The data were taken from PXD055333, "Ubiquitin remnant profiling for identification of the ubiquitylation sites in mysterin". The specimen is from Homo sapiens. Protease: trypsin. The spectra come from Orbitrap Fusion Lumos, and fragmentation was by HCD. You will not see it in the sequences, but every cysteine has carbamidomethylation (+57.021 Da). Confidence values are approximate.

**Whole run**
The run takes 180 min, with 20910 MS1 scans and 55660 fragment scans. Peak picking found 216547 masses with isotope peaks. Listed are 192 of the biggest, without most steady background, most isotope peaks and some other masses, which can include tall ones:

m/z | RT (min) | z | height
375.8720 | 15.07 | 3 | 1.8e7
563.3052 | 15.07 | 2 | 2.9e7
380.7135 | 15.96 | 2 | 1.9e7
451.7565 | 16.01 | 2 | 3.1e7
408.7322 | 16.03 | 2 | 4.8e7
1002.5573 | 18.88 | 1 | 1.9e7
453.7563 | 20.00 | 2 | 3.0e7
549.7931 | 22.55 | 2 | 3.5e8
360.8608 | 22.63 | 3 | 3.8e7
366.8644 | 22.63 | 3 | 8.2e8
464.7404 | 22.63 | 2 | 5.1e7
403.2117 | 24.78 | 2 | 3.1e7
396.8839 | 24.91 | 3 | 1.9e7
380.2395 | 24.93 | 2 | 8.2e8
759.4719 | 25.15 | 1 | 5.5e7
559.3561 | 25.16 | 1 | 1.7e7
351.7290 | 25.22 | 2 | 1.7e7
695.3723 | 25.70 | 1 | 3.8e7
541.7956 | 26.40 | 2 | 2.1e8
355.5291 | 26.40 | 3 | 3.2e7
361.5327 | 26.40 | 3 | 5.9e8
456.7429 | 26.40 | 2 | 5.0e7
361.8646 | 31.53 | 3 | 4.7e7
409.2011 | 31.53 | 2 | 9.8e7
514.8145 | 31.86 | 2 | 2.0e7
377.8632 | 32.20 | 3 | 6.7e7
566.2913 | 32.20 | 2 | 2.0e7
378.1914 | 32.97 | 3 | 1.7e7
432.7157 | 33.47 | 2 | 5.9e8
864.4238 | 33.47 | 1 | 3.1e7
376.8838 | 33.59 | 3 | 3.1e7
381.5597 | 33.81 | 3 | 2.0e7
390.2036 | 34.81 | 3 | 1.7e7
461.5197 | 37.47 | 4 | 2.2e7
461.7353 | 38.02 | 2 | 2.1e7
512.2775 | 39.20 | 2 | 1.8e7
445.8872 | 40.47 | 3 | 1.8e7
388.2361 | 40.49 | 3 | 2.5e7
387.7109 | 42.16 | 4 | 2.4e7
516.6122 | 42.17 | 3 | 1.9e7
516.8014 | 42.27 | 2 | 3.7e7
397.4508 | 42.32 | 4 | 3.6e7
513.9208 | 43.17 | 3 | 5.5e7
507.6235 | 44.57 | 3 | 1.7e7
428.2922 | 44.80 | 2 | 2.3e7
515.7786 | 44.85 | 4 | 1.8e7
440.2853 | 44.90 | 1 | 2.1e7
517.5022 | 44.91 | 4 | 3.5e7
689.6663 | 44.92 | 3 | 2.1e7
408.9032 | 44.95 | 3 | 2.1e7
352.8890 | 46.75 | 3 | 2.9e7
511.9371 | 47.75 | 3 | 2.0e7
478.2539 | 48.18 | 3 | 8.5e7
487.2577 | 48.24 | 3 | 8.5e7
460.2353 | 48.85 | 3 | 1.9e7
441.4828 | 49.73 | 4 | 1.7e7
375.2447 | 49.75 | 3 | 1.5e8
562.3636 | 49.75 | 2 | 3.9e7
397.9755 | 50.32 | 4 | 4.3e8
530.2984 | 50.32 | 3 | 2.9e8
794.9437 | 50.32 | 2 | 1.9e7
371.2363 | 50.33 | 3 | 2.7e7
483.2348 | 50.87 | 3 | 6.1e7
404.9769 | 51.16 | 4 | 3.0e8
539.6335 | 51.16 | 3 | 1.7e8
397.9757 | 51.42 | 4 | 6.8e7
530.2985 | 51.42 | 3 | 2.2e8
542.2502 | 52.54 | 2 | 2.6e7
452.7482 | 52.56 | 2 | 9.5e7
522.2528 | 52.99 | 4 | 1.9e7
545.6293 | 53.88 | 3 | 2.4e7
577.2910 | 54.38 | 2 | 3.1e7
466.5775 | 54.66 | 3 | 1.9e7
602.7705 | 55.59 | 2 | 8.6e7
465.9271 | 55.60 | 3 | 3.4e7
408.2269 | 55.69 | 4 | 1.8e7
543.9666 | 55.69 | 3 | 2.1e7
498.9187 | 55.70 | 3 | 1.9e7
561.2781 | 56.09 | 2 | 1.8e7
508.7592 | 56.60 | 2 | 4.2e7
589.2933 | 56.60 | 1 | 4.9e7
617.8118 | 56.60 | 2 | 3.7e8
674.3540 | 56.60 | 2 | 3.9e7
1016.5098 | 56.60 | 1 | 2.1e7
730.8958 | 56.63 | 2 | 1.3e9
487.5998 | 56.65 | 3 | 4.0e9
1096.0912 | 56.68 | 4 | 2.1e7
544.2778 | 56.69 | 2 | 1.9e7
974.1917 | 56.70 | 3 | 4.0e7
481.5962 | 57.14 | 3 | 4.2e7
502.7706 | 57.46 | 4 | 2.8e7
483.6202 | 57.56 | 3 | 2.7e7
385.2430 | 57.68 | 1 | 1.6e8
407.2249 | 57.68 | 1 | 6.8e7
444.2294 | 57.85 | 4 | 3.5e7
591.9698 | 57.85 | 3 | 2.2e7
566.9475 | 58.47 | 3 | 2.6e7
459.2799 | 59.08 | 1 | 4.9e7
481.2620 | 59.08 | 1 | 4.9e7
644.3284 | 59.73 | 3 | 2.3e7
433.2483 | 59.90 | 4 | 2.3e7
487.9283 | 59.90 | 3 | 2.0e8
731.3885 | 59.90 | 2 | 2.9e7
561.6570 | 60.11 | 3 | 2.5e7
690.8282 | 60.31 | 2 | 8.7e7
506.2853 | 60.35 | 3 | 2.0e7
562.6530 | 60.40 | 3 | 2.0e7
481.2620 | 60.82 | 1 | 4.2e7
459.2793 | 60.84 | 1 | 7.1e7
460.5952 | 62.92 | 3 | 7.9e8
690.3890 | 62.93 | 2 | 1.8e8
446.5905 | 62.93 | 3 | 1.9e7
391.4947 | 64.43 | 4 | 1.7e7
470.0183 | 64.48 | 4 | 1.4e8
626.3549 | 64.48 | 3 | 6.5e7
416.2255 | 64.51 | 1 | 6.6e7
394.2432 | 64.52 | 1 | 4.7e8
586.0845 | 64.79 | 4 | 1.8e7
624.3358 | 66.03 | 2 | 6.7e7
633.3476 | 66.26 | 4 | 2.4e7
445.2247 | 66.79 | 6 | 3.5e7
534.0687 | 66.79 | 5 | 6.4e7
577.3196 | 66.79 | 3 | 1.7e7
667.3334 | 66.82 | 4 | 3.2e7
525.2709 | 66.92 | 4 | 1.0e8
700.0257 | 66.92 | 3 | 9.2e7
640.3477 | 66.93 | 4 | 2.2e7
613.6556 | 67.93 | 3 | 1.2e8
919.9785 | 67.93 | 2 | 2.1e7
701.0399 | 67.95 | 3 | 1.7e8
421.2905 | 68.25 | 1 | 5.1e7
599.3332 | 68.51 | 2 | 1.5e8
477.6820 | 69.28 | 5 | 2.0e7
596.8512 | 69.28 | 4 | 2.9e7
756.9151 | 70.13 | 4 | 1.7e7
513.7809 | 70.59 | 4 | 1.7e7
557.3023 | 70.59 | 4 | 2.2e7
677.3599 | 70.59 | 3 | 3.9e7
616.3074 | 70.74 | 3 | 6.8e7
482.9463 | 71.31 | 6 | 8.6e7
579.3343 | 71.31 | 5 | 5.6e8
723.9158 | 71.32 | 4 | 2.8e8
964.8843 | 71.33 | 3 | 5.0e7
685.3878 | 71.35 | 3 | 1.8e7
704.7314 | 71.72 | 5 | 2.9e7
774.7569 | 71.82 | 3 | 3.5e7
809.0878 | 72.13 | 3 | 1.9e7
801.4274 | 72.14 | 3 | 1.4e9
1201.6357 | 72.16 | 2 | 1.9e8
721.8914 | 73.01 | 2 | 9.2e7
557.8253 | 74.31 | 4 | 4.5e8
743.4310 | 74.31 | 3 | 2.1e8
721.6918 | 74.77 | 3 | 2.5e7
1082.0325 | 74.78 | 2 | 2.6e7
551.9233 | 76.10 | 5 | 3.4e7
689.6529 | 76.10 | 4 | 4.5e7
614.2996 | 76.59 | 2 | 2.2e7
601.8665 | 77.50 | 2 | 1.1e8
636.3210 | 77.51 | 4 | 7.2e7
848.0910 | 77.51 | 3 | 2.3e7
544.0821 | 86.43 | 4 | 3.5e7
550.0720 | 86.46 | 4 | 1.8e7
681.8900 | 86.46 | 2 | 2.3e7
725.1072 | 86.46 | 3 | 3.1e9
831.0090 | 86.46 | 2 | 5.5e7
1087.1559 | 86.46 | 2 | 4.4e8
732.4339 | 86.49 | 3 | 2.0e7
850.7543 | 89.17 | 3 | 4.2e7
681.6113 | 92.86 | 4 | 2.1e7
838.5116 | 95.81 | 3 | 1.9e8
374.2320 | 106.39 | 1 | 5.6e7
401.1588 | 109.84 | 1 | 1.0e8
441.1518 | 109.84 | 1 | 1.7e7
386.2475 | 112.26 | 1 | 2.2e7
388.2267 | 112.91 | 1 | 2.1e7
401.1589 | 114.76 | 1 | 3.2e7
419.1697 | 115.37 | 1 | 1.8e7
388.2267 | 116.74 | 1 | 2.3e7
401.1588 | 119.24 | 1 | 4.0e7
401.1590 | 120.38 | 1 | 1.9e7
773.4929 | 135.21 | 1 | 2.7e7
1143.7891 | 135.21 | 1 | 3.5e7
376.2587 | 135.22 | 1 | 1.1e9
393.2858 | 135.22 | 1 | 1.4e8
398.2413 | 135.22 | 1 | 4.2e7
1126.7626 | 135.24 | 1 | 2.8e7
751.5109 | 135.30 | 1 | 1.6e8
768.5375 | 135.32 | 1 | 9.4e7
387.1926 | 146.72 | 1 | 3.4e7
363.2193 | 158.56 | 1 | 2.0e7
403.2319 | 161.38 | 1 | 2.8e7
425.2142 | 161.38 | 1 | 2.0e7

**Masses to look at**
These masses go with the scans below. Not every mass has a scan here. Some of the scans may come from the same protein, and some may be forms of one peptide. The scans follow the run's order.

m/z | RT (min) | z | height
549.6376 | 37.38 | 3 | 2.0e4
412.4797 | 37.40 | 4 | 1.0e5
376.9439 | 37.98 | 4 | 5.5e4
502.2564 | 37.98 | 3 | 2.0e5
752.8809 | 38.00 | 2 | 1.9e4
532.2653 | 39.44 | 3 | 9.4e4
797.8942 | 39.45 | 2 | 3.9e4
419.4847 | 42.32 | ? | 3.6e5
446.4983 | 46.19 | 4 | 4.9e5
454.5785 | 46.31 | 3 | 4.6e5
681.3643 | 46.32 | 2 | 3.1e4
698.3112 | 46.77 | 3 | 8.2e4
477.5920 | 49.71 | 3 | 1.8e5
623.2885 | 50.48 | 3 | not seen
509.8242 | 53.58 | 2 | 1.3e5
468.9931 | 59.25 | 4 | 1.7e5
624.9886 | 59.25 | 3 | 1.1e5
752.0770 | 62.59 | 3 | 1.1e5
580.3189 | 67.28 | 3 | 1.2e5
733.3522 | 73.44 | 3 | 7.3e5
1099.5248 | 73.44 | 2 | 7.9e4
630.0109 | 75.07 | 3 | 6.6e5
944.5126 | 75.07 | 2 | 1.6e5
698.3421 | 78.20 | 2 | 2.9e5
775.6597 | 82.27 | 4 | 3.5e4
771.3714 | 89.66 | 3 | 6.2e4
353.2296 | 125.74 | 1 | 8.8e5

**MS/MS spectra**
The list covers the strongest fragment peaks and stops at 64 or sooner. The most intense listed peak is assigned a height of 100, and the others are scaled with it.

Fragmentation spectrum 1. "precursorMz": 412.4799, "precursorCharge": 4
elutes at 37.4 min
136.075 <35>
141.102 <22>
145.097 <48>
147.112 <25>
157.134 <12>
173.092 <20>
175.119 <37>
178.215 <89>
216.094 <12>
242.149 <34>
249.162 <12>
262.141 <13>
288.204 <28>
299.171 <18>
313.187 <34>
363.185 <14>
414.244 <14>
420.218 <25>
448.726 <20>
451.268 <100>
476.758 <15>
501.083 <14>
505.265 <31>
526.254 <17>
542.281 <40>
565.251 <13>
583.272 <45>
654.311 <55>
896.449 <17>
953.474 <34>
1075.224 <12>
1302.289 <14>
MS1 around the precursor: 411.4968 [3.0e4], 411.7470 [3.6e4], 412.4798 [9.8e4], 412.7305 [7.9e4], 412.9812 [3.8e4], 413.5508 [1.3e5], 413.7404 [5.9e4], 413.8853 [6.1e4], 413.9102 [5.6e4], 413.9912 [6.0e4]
Labelled peaks: 175.119 = y1 +R | 288.204 = y2 +L | 451.268 = y3 +Y | 414.244 = b3 +RKE | 542.281 = b8^2+ | 505.265 = DIYL internal | 136.075 = immonium Y
Sequences that fit:
#1 RKEPK[GG]SQDIYLR - fairly high, 85%
#2 RK[GG]EPKSQDIYLR - very low, 5%
These differ only in where the modification sits.

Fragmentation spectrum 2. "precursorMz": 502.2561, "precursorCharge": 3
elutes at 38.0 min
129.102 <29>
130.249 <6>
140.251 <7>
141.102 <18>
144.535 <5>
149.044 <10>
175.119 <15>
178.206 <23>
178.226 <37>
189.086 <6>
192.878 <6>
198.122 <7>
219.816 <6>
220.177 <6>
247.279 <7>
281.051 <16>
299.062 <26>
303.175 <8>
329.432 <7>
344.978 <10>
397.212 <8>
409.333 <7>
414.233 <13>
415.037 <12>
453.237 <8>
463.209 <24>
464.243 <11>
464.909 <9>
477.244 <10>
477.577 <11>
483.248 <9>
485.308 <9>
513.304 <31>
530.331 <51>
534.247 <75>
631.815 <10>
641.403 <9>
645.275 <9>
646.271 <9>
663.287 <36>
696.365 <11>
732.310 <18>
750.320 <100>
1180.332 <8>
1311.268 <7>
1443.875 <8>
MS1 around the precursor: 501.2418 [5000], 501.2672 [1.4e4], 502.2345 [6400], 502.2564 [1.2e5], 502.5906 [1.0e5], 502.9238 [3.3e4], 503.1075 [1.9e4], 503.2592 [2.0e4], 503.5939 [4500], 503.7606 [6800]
Labelled peaks: 175.119 = y1 +R | 303.175 = y2 +Q | 463.209 = y3 +C | 534.247 = y4 +A | 663.287 = y5 +E | 750.320 = y6 +S | 414.233 = b4 | 513.304 = b5 +V | 645.275 = y5-H2O | 732.310 = y6-H2O | 141.102 = b3-H2O^2+ | 397.212 = b4-NH3 | 485.308 = a5
Sequences that fit:
#1 KGLDVK[GG]SEACQR - high, 99%

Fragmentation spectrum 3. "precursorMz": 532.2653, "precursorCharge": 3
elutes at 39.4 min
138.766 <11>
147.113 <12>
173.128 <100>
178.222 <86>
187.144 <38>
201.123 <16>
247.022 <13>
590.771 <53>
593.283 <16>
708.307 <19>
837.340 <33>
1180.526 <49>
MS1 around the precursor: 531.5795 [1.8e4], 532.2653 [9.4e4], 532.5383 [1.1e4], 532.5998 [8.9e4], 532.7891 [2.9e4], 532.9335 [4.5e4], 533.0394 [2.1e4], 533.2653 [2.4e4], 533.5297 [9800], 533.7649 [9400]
Labelled peaks: 147.113 = y1 +K | 593.283 = y5 | 708.307 = y6 +D | 837.340 = y7 +E | 1180.526 = y9 +TK[GG] | 590.771 = y9^2+ | 201.123 = b2 +TV | 173.128 = a2
Sequences that fit:
#1 TVTITK[GG]EDESTEK - high, 99%

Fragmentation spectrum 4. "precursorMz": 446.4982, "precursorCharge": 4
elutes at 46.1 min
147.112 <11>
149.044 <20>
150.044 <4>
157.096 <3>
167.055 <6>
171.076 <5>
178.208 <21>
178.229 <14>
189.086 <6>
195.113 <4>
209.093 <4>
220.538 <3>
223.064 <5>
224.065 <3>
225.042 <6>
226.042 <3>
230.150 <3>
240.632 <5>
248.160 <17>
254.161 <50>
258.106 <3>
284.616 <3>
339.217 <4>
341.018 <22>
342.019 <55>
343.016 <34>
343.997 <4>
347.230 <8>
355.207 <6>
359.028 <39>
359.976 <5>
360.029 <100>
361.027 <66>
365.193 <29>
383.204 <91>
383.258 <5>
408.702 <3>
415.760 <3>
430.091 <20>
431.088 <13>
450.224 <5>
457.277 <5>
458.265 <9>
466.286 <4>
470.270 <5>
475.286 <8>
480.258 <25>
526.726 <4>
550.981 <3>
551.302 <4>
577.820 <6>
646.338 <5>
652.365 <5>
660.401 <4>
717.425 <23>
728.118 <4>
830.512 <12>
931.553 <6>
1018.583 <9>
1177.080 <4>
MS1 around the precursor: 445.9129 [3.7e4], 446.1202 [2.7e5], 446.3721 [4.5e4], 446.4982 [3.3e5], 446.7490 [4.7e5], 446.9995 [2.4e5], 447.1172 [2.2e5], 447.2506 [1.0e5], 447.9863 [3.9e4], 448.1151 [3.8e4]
Labelled peaks: 147.112 = y1 +K | 248.160 = y2 +T | 347.230 = y3 +V | 475.286 = y4 +Q | 717.425 = y5 +K[GG] | 830.512 = y6 +L | 415.760 = y6^2+ | 931.553 = y7 +T | 466.286 = y7^2+ | 1018.583 = y8 +S | 652.365 = y11^2+ +PST | 254.161 = b2 +RP | 383.204 = b3 +E | 480.258 = b4 +P | 240.632 = b4^2+ | 230.150 = y2-H2O | 457.277 = y4-H2O | 458.265 = y4-NH3 | 365.193 = b3-H2O | 646.338 = b6-H2O | 355.207 = a3 | 470.270 = K[GG]QV internal
Sequences that fit:
#1 RPEPPSTSTLK[GG]QVTK - high, 99%

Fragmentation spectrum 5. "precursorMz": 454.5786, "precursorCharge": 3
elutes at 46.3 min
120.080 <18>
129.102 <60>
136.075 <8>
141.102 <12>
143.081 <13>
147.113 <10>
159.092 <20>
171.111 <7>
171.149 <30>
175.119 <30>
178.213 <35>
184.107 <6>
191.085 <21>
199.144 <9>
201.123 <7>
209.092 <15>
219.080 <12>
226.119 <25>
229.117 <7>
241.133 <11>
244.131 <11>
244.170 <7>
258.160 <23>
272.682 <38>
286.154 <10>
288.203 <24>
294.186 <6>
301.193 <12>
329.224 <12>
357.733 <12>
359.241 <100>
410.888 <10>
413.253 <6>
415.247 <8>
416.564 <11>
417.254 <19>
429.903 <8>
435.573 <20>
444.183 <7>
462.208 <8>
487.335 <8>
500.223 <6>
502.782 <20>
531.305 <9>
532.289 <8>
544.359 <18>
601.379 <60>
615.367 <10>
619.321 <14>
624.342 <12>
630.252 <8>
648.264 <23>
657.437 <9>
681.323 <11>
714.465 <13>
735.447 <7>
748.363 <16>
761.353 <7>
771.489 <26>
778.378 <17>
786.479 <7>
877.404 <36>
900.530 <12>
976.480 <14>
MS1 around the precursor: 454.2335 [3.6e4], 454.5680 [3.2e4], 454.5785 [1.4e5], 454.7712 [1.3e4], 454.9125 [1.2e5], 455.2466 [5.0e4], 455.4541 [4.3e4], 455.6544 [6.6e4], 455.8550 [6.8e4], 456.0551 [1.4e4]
Labelled peaks: 175.119 = y1 +R | 288.203 = y2 +L | 359.241 = y3 +A | 601.379 = y4 +K[GG] | 301.193 = y4^2+ | 714.465 = y5 +L | 357.733 = y5^2+ | 771.489 = y6 +G | 900.530 = y7 +E | 244.131 = b2 +DK | 462.208 = b4 +SM | 648.264 = b6 +EG | 761.353 = b7 +L | 226.119 = b2-H2O | 630.252 = b6-H2O | 413.253 = GLK[GG] internal
Sequences that fit:
#1 DKSMEGLK[GG]ALR - high, 99%

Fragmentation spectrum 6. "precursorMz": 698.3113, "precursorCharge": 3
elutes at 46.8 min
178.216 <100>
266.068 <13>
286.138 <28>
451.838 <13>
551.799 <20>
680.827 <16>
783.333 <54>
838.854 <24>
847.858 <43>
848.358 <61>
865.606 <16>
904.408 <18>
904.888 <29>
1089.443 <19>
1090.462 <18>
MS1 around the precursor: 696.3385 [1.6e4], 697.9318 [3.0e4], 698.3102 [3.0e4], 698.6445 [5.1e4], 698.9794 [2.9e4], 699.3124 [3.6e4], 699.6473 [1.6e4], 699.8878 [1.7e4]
Labelled peaks: 1089.443 = y7 | 783.333 = y12^2+ | 847.858 = y13^2+ +E | 904.408 = y14^2+ +L | 286.138 = b3 +GDL | 838.854 = y13-H2O^2+ | 848.358 = y13^2+ iso1
Sequences that fit:
#1 GDLLEGANAYHCEK[GG]CNK - medium, 80%
#2 GDLLEGANAYHCEKCNK[GG] - very low, 10%
These differ only in where the modification sits.

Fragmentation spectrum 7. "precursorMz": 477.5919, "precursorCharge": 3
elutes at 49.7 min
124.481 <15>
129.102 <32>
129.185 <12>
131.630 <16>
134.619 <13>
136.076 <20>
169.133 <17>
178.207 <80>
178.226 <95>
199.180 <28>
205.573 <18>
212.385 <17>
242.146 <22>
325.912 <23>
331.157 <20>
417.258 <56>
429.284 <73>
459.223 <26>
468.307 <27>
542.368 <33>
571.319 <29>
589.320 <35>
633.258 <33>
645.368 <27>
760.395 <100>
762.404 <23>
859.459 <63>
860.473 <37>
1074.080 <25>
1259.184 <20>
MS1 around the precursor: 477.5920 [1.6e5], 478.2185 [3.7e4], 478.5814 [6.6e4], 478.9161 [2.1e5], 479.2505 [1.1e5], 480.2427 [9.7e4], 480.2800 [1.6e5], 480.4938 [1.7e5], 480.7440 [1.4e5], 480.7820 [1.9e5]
Labelled peaks: 417.258 = y2 +K[GG]R | 645.368 = y4 +ID | 760.395 = y5 +D | 859.459 = y6 +V | 331.157 = b4 | 459.223 = b5 +Q
Sequences that fit:
#1 VSGSQIVDIDK[GG]R - high, 99%

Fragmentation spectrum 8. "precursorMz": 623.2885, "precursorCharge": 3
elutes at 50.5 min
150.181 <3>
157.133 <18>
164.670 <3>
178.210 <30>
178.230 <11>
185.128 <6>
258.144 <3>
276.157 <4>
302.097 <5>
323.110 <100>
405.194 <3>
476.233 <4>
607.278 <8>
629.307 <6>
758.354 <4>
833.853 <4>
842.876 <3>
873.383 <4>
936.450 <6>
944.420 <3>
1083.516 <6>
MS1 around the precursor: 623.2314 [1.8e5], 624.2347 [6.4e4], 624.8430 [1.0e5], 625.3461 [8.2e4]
Labelled peaks: 276.157 = y2 +EK | 405.194 = y3 +E | 476.233 = y4 +A | 607.278 = y5 +M | 936.450 = y7 +SK[GG] | 1083.516 = y8 +F | 185.128 = b2 +AI | 258.144 = y2-H2O | 833.853 = y13-NH3^2+ | 157.133 = a2
Sequences that fit:
#1 AIEENNNFSK[GG]MAEEK - medium, 75%
#2 ALEENNNFSK[GG]MAEEK - very low, 25%
These differ only by I and L, which have the same mass.

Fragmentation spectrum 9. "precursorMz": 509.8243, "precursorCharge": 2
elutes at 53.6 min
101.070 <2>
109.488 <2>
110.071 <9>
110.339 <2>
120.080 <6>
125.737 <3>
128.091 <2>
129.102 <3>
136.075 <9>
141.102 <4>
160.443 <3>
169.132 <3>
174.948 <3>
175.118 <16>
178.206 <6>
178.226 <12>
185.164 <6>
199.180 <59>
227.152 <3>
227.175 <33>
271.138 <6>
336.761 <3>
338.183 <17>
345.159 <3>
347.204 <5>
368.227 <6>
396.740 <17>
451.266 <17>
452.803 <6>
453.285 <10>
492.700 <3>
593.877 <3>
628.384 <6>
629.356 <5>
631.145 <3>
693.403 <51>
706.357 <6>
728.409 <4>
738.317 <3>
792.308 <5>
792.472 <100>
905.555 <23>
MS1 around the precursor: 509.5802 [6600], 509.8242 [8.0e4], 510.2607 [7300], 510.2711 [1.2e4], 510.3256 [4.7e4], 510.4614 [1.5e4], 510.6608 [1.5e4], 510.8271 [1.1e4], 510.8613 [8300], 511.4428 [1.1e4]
Labelled peaks: 175.118 = y1 +R | 338.183 = y2 +Y | 451.266 = y3 +L | 693.403 = y4 +K[GG] | 347.204 = y4^2+ | 792.472 = y5 +V | 396.740 = y5^2+ | 905.555 = y6 +L | 453.285 = y6^2+ | 227.175 = b2 +LL | 199.180 = a2 | 136.075 = immonium Y
Sequences that fit:
#1 LLVK[GG]LYR - high, 98%

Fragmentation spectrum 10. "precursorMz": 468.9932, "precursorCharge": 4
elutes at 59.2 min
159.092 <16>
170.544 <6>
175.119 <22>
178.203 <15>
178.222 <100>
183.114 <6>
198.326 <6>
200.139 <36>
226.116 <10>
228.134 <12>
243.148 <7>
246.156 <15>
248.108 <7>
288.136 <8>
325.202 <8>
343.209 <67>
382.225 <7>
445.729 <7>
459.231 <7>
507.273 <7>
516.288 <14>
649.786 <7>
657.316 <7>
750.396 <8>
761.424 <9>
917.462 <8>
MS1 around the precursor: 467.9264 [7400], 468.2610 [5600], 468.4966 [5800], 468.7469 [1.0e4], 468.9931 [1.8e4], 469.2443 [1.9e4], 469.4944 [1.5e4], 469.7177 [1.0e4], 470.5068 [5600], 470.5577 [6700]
Labelled peaks: 175.119 = y1 +R | 246.156 = y2 +A | 343.209 = y3 +P | 917.462 = y7 | 459.231 = y7^2+ | 228.134 = b2 +NL | 200.139 = a2 | 226.116 = PQ internal | 159.092 = immonium W
Sequences that fit:
#1 NLFTK[GG]THPQWYPAR - fairly high, 90%

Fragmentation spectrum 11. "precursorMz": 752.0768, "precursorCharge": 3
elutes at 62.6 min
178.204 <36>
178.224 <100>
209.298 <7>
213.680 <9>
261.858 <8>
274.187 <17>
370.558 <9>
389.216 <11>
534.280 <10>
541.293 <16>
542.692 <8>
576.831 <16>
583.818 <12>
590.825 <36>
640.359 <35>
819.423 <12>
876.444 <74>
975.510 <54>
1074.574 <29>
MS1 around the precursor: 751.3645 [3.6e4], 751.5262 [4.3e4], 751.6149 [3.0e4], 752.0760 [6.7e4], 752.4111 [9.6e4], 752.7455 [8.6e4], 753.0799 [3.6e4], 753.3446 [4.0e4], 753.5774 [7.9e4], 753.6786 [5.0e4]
Labelled peaks: 274.187 = y2 +VR | 389.216 = y3 +D | 819.423 = y7 | 876.444 = y8 +G | 975.510 = y9 +V | 1074.574 = y10 +V | 541.293 = b9^2+ | 590.825 = b10^2+ +V | 640.359 = b11^2+ +V
Sequences that fit:
#1 LPGRENK[GG]TAVVVGTITDDVR - fairly high, 90%

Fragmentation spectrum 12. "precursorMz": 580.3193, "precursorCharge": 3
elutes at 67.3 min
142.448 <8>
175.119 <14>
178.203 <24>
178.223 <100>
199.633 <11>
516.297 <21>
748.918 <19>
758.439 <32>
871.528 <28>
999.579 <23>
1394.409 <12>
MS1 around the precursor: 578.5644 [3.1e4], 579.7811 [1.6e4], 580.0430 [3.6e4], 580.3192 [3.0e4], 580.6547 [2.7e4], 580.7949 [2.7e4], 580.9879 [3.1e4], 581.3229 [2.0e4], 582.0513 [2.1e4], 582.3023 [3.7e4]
Labelled peaks: 175.119 = y1 +R | 758.439 = y6 | 871.528 = y7 +I | 999.579 = y8 +Q | 748.918 = y12^2+
Sequences that fit:
#1 QNPASK[GG]QIELDLLR - fairly high, 90%

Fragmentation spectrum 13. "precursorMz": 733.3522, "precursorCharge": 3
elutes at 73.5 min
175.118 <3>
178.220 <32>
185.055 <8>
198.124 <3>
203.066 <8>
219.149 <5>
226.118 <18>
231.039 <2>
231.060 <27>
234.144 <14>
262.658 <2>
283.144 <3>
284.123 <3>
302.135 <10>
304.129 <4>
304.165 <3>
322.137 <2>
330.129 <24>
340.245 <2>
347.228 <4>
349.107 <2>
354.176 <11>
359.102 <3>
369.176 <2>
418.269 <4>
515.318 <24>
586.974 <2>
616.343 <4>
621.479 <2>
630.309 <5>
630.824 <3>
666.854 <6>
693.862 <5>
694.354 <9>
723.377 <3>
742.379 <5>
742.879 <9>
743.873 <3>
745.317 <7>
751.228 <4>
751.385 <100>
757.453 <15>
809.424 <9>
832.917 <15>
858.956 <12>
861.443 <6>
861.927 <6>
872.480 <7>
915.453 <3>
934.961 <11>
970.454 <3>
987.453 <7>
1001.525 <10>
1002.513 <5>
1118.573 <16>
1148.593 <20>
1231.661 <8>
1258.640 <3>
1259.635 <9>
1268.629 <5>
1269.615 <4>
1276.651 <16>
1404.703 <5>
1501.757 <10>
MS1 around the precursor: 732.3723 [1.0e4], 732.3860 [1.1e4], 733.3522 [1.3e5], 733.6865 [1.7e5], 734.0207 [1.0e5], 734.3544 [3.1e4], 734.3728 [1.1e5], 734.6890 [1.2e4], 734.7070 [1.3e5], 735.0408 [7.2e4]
Labelled peaks: 234.144 = y2 +SK | 347.228 = y3 +L | 418.269 = y4 +A | 515.318 = y5 +P | 757.453 = y6 +K[GG] | 872.480 = y7 +D | 1001.525 = y8 +E | 1148.593 = y9 +F | 1276.651 = y10 +Q | 1404.703 = y11 +Q | 1501.757 = y12 +P | 751.385 = y12^2+ | 832.917 = y13^2+ +Y | 934.961 = y15^2+ +FG | 231.060 = b2 +DD | 330.129 = b3 +V | 1258.640 = y10-H2O | 1259.635 = y10-NH3 | 742.379 = y12-H2O^2+ | 203.066 = a2 | 302.135 = a3 | 198.124 = PQ-CO internal | 226.118 = PQ internal | 304.165 = VFG internal | 354.176 = PQQ internal | 745.317 = PQQFED internal
Sequences that fit:
#1 DDVFGYPQQFEDK[GG]PALSK - high, 99%

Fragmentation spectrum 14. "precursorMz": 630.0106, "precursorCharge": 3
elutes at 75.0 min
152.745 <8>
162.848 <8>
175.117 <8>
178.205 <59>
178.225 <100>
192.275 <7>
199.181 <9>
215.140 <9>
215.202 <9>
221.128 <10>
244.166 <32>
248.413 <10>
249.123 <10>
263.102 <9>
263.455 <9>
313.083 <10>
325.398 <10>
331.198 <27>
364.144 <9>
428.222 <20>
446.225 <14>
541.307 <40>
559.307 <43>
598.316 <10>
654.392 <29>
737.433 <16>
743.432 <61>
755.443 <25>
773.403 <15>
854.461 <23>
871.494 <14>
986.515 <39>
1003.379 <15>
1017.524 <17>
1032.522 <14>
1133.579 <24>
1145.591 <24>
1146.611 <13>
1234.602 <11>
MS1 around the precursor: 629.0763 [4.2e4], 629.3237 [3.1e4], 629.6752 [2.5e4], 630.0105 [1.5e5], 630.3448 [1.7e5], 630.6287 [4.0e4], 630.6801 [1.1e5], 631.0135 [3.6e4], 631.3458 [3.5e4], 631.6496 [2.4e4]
Labelled peaks: 244.166 = y2 +PK | 331.198 = y3 +S | 446.225 = y4 +D | 559.307 = y5 +L | 743.432 = y7 +LA | 871.494 = y8 +Q | 986.515 = y9 +D | 1133.579 = y10 +F | 428.222 = b4 | 541.307 = b5 +I | 654.392 = b6 +L | 755.443 = b7 +T | 1017.524 = b9 +FD | 1145.591 = b10 +Q | 854.461 = y8-NH3 | 737.433 = b7-H2O | 215.140 = LT internal | 221.128 = TF-CO internal | 249.123 = TF internal | 263.102 = FD internal
Sequences that fit:
#1 AGGK[GG]ILTFDQLALDSPK - high, 99%

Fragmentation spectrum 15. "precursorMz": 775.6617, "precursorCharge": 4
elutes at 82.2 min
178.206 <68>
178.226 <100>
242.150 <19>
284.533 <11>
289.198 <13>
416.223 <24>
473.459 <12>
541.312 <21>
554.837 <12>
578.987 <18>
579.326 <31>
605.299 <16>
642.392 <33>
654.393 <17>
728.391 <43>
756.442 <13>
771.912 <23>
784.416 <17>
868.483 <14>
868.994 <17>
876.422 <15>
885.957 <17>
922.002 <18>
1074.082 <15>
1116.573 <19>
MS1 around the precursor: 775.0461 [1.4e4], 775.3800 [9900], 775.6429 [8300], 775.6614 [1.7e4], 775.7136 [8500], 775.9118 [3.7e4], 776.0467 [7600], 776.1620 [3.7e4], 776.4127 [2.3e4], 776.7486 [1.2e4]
Labelled peaks: 416.223 = y4 | 642.392 = y6 +LL | 1116.573 = y11 | 728.391 = y13^2+ +PK[GG] | 771.912 = y14^2+ +S | 885.957 = y16^2+ +LD | 541.312 = b5 | 654.393 = b6 +L
Sequences that fit:
#1 AGGK[GG]ILTFDQLALDSPK[GG]GCGTVLLSGPR - very low, 30%

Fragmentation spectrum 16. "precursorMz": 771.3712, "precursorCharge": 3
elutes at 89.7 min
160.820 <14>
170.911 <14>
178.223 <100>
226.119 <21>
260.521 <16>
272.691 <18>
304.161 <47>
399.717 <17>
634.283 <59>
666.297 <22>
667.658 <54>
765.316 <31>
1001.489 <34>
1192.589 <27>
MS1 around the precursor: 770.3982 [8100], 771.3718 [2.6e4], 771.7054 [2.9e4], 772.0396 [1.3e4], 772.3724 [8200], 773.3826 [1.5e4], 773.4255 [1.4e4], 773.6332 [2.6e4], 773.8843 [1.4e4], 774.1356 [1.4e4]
Labelled peaks: 304.161 = y2 +ER | 634.283 = y6 | 765.316 = y7 +M | 667.658 = y16^3+ | 666.297 = b6
Sequences that fit:
#1 [Gln->pyro-Glu]-QISPQEFIHELK[GG]MGSADER - low, 60%

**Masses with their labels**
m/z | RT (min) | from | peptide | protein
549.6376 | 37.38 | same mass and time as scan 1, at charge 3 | RKEPK[GG]SQDIYLR (site uncertain) | RPL18
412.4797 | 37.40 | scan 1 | RKEPK[GG]SQDIYLR (site uncertain) | RPL18
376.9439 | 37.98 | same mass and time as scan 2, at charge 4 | KGLDVK[GG]SEACQR | USP9X (or a close relative)
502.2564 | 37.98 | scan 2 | KGLDVK[GG]SEACQR | USP9X (or a close relative)
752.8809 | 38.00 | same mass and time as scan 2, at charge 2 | KGLDVK[GG]SEACQR | USP9X (or a close relative)
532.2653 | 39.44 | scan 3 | TVTITK[GG]EDESTEK | RAD18
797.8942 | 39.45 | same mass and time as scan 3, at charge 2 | TVTITK[GG]EDESTEK | RAD18
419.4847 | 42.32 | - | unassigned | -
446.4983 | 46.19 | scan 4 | RPEPPSTSTLK[GG]QVTK | RAD18
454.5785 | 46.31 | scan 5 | DKSMEGLK[GG]ALR | PSMG3
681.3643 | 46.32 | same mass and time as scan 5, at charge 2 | DKSMEGLK[GG]ALR | PSMG3
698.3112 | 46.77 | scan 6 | GDLLEGANAYHCEK[GG]CNK (site uncertain) | USP9X
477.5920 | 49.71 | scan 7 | VSGSQIVDIDK[GG]R | GABARAPL2
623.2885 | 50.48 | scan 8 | AIEENNNFSK[GG]MAEEK (I or L uncertain) | STMN1 (or a close relative)
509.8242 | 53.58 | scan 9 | LLVK[GG]LYR | RPL18 (or a close relative)
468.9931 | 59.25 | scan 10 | NLFTK[GG]THPQWYPAR | TECR
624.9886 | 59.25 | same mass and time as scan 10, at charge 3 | NLFTK[GG]THPQWYPAR | TECR
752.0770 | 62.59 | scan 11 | LPGRENK[GG]TAVVVGTITDDVR | RPL18
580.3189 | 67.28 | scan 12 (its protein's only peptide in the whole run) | QNPASK[GG]QIELDLLR | TBC1D2B (rests on one peptide)
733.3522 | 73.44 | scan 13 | DDVFGYPQQFEDK[GG]PALSK | USP9X
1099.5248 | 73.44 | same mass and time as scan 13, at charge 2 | DDVFGYPQQFEDK[GG]PALSK | USP9X
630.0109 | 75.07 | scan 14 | AGGK[GG]ILTFDQLALDSPK | RPL18
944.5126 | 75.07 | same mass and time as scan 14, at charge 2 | AGGK[GG]ILTFDQLALDSPK | RPL18
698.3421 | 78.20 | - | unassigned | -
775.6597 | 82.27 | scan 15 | AGGK[GG]ILTFDQLALDSPK[GG]GCGTVLLSGPR (only a guess) | RPL18, if the peptide is right
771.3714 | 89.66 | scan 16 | [Gln->pyro-Glu]-QISPQEFIHELK[GG]MGSADER (uncertain) | DIAPH3, if the peptide is right
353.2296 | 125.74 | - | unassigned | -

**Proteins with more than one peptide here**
- Scans 1, 9, 11 and 14: 4 peptides of Large ribosomal subunit protein eL18 (RPL18, Q07020). These scans cover residues 15-33, 72-91 and 116-132 of its 188 residues. 1 of the peptides could also come from a close relative. Scan 15 may belong here too.
- Scans 2, 6 and 13: 3 peptides of Ubiquitin carboxyl-terminal hydrolase 9X (USP9X, Q93008). These scans cover residues 107-118, 1615-1632 and 1760-1776 of its 2554 residues. 1 of the peptides could also come from a close relative.
- Scans 3 and 4: 2 peptides of E3 ubiquitin-protein ligase RAD18 (RAD18, Q9NS91). These scans cover residues 187-201 and 371-383 of its 495 residues.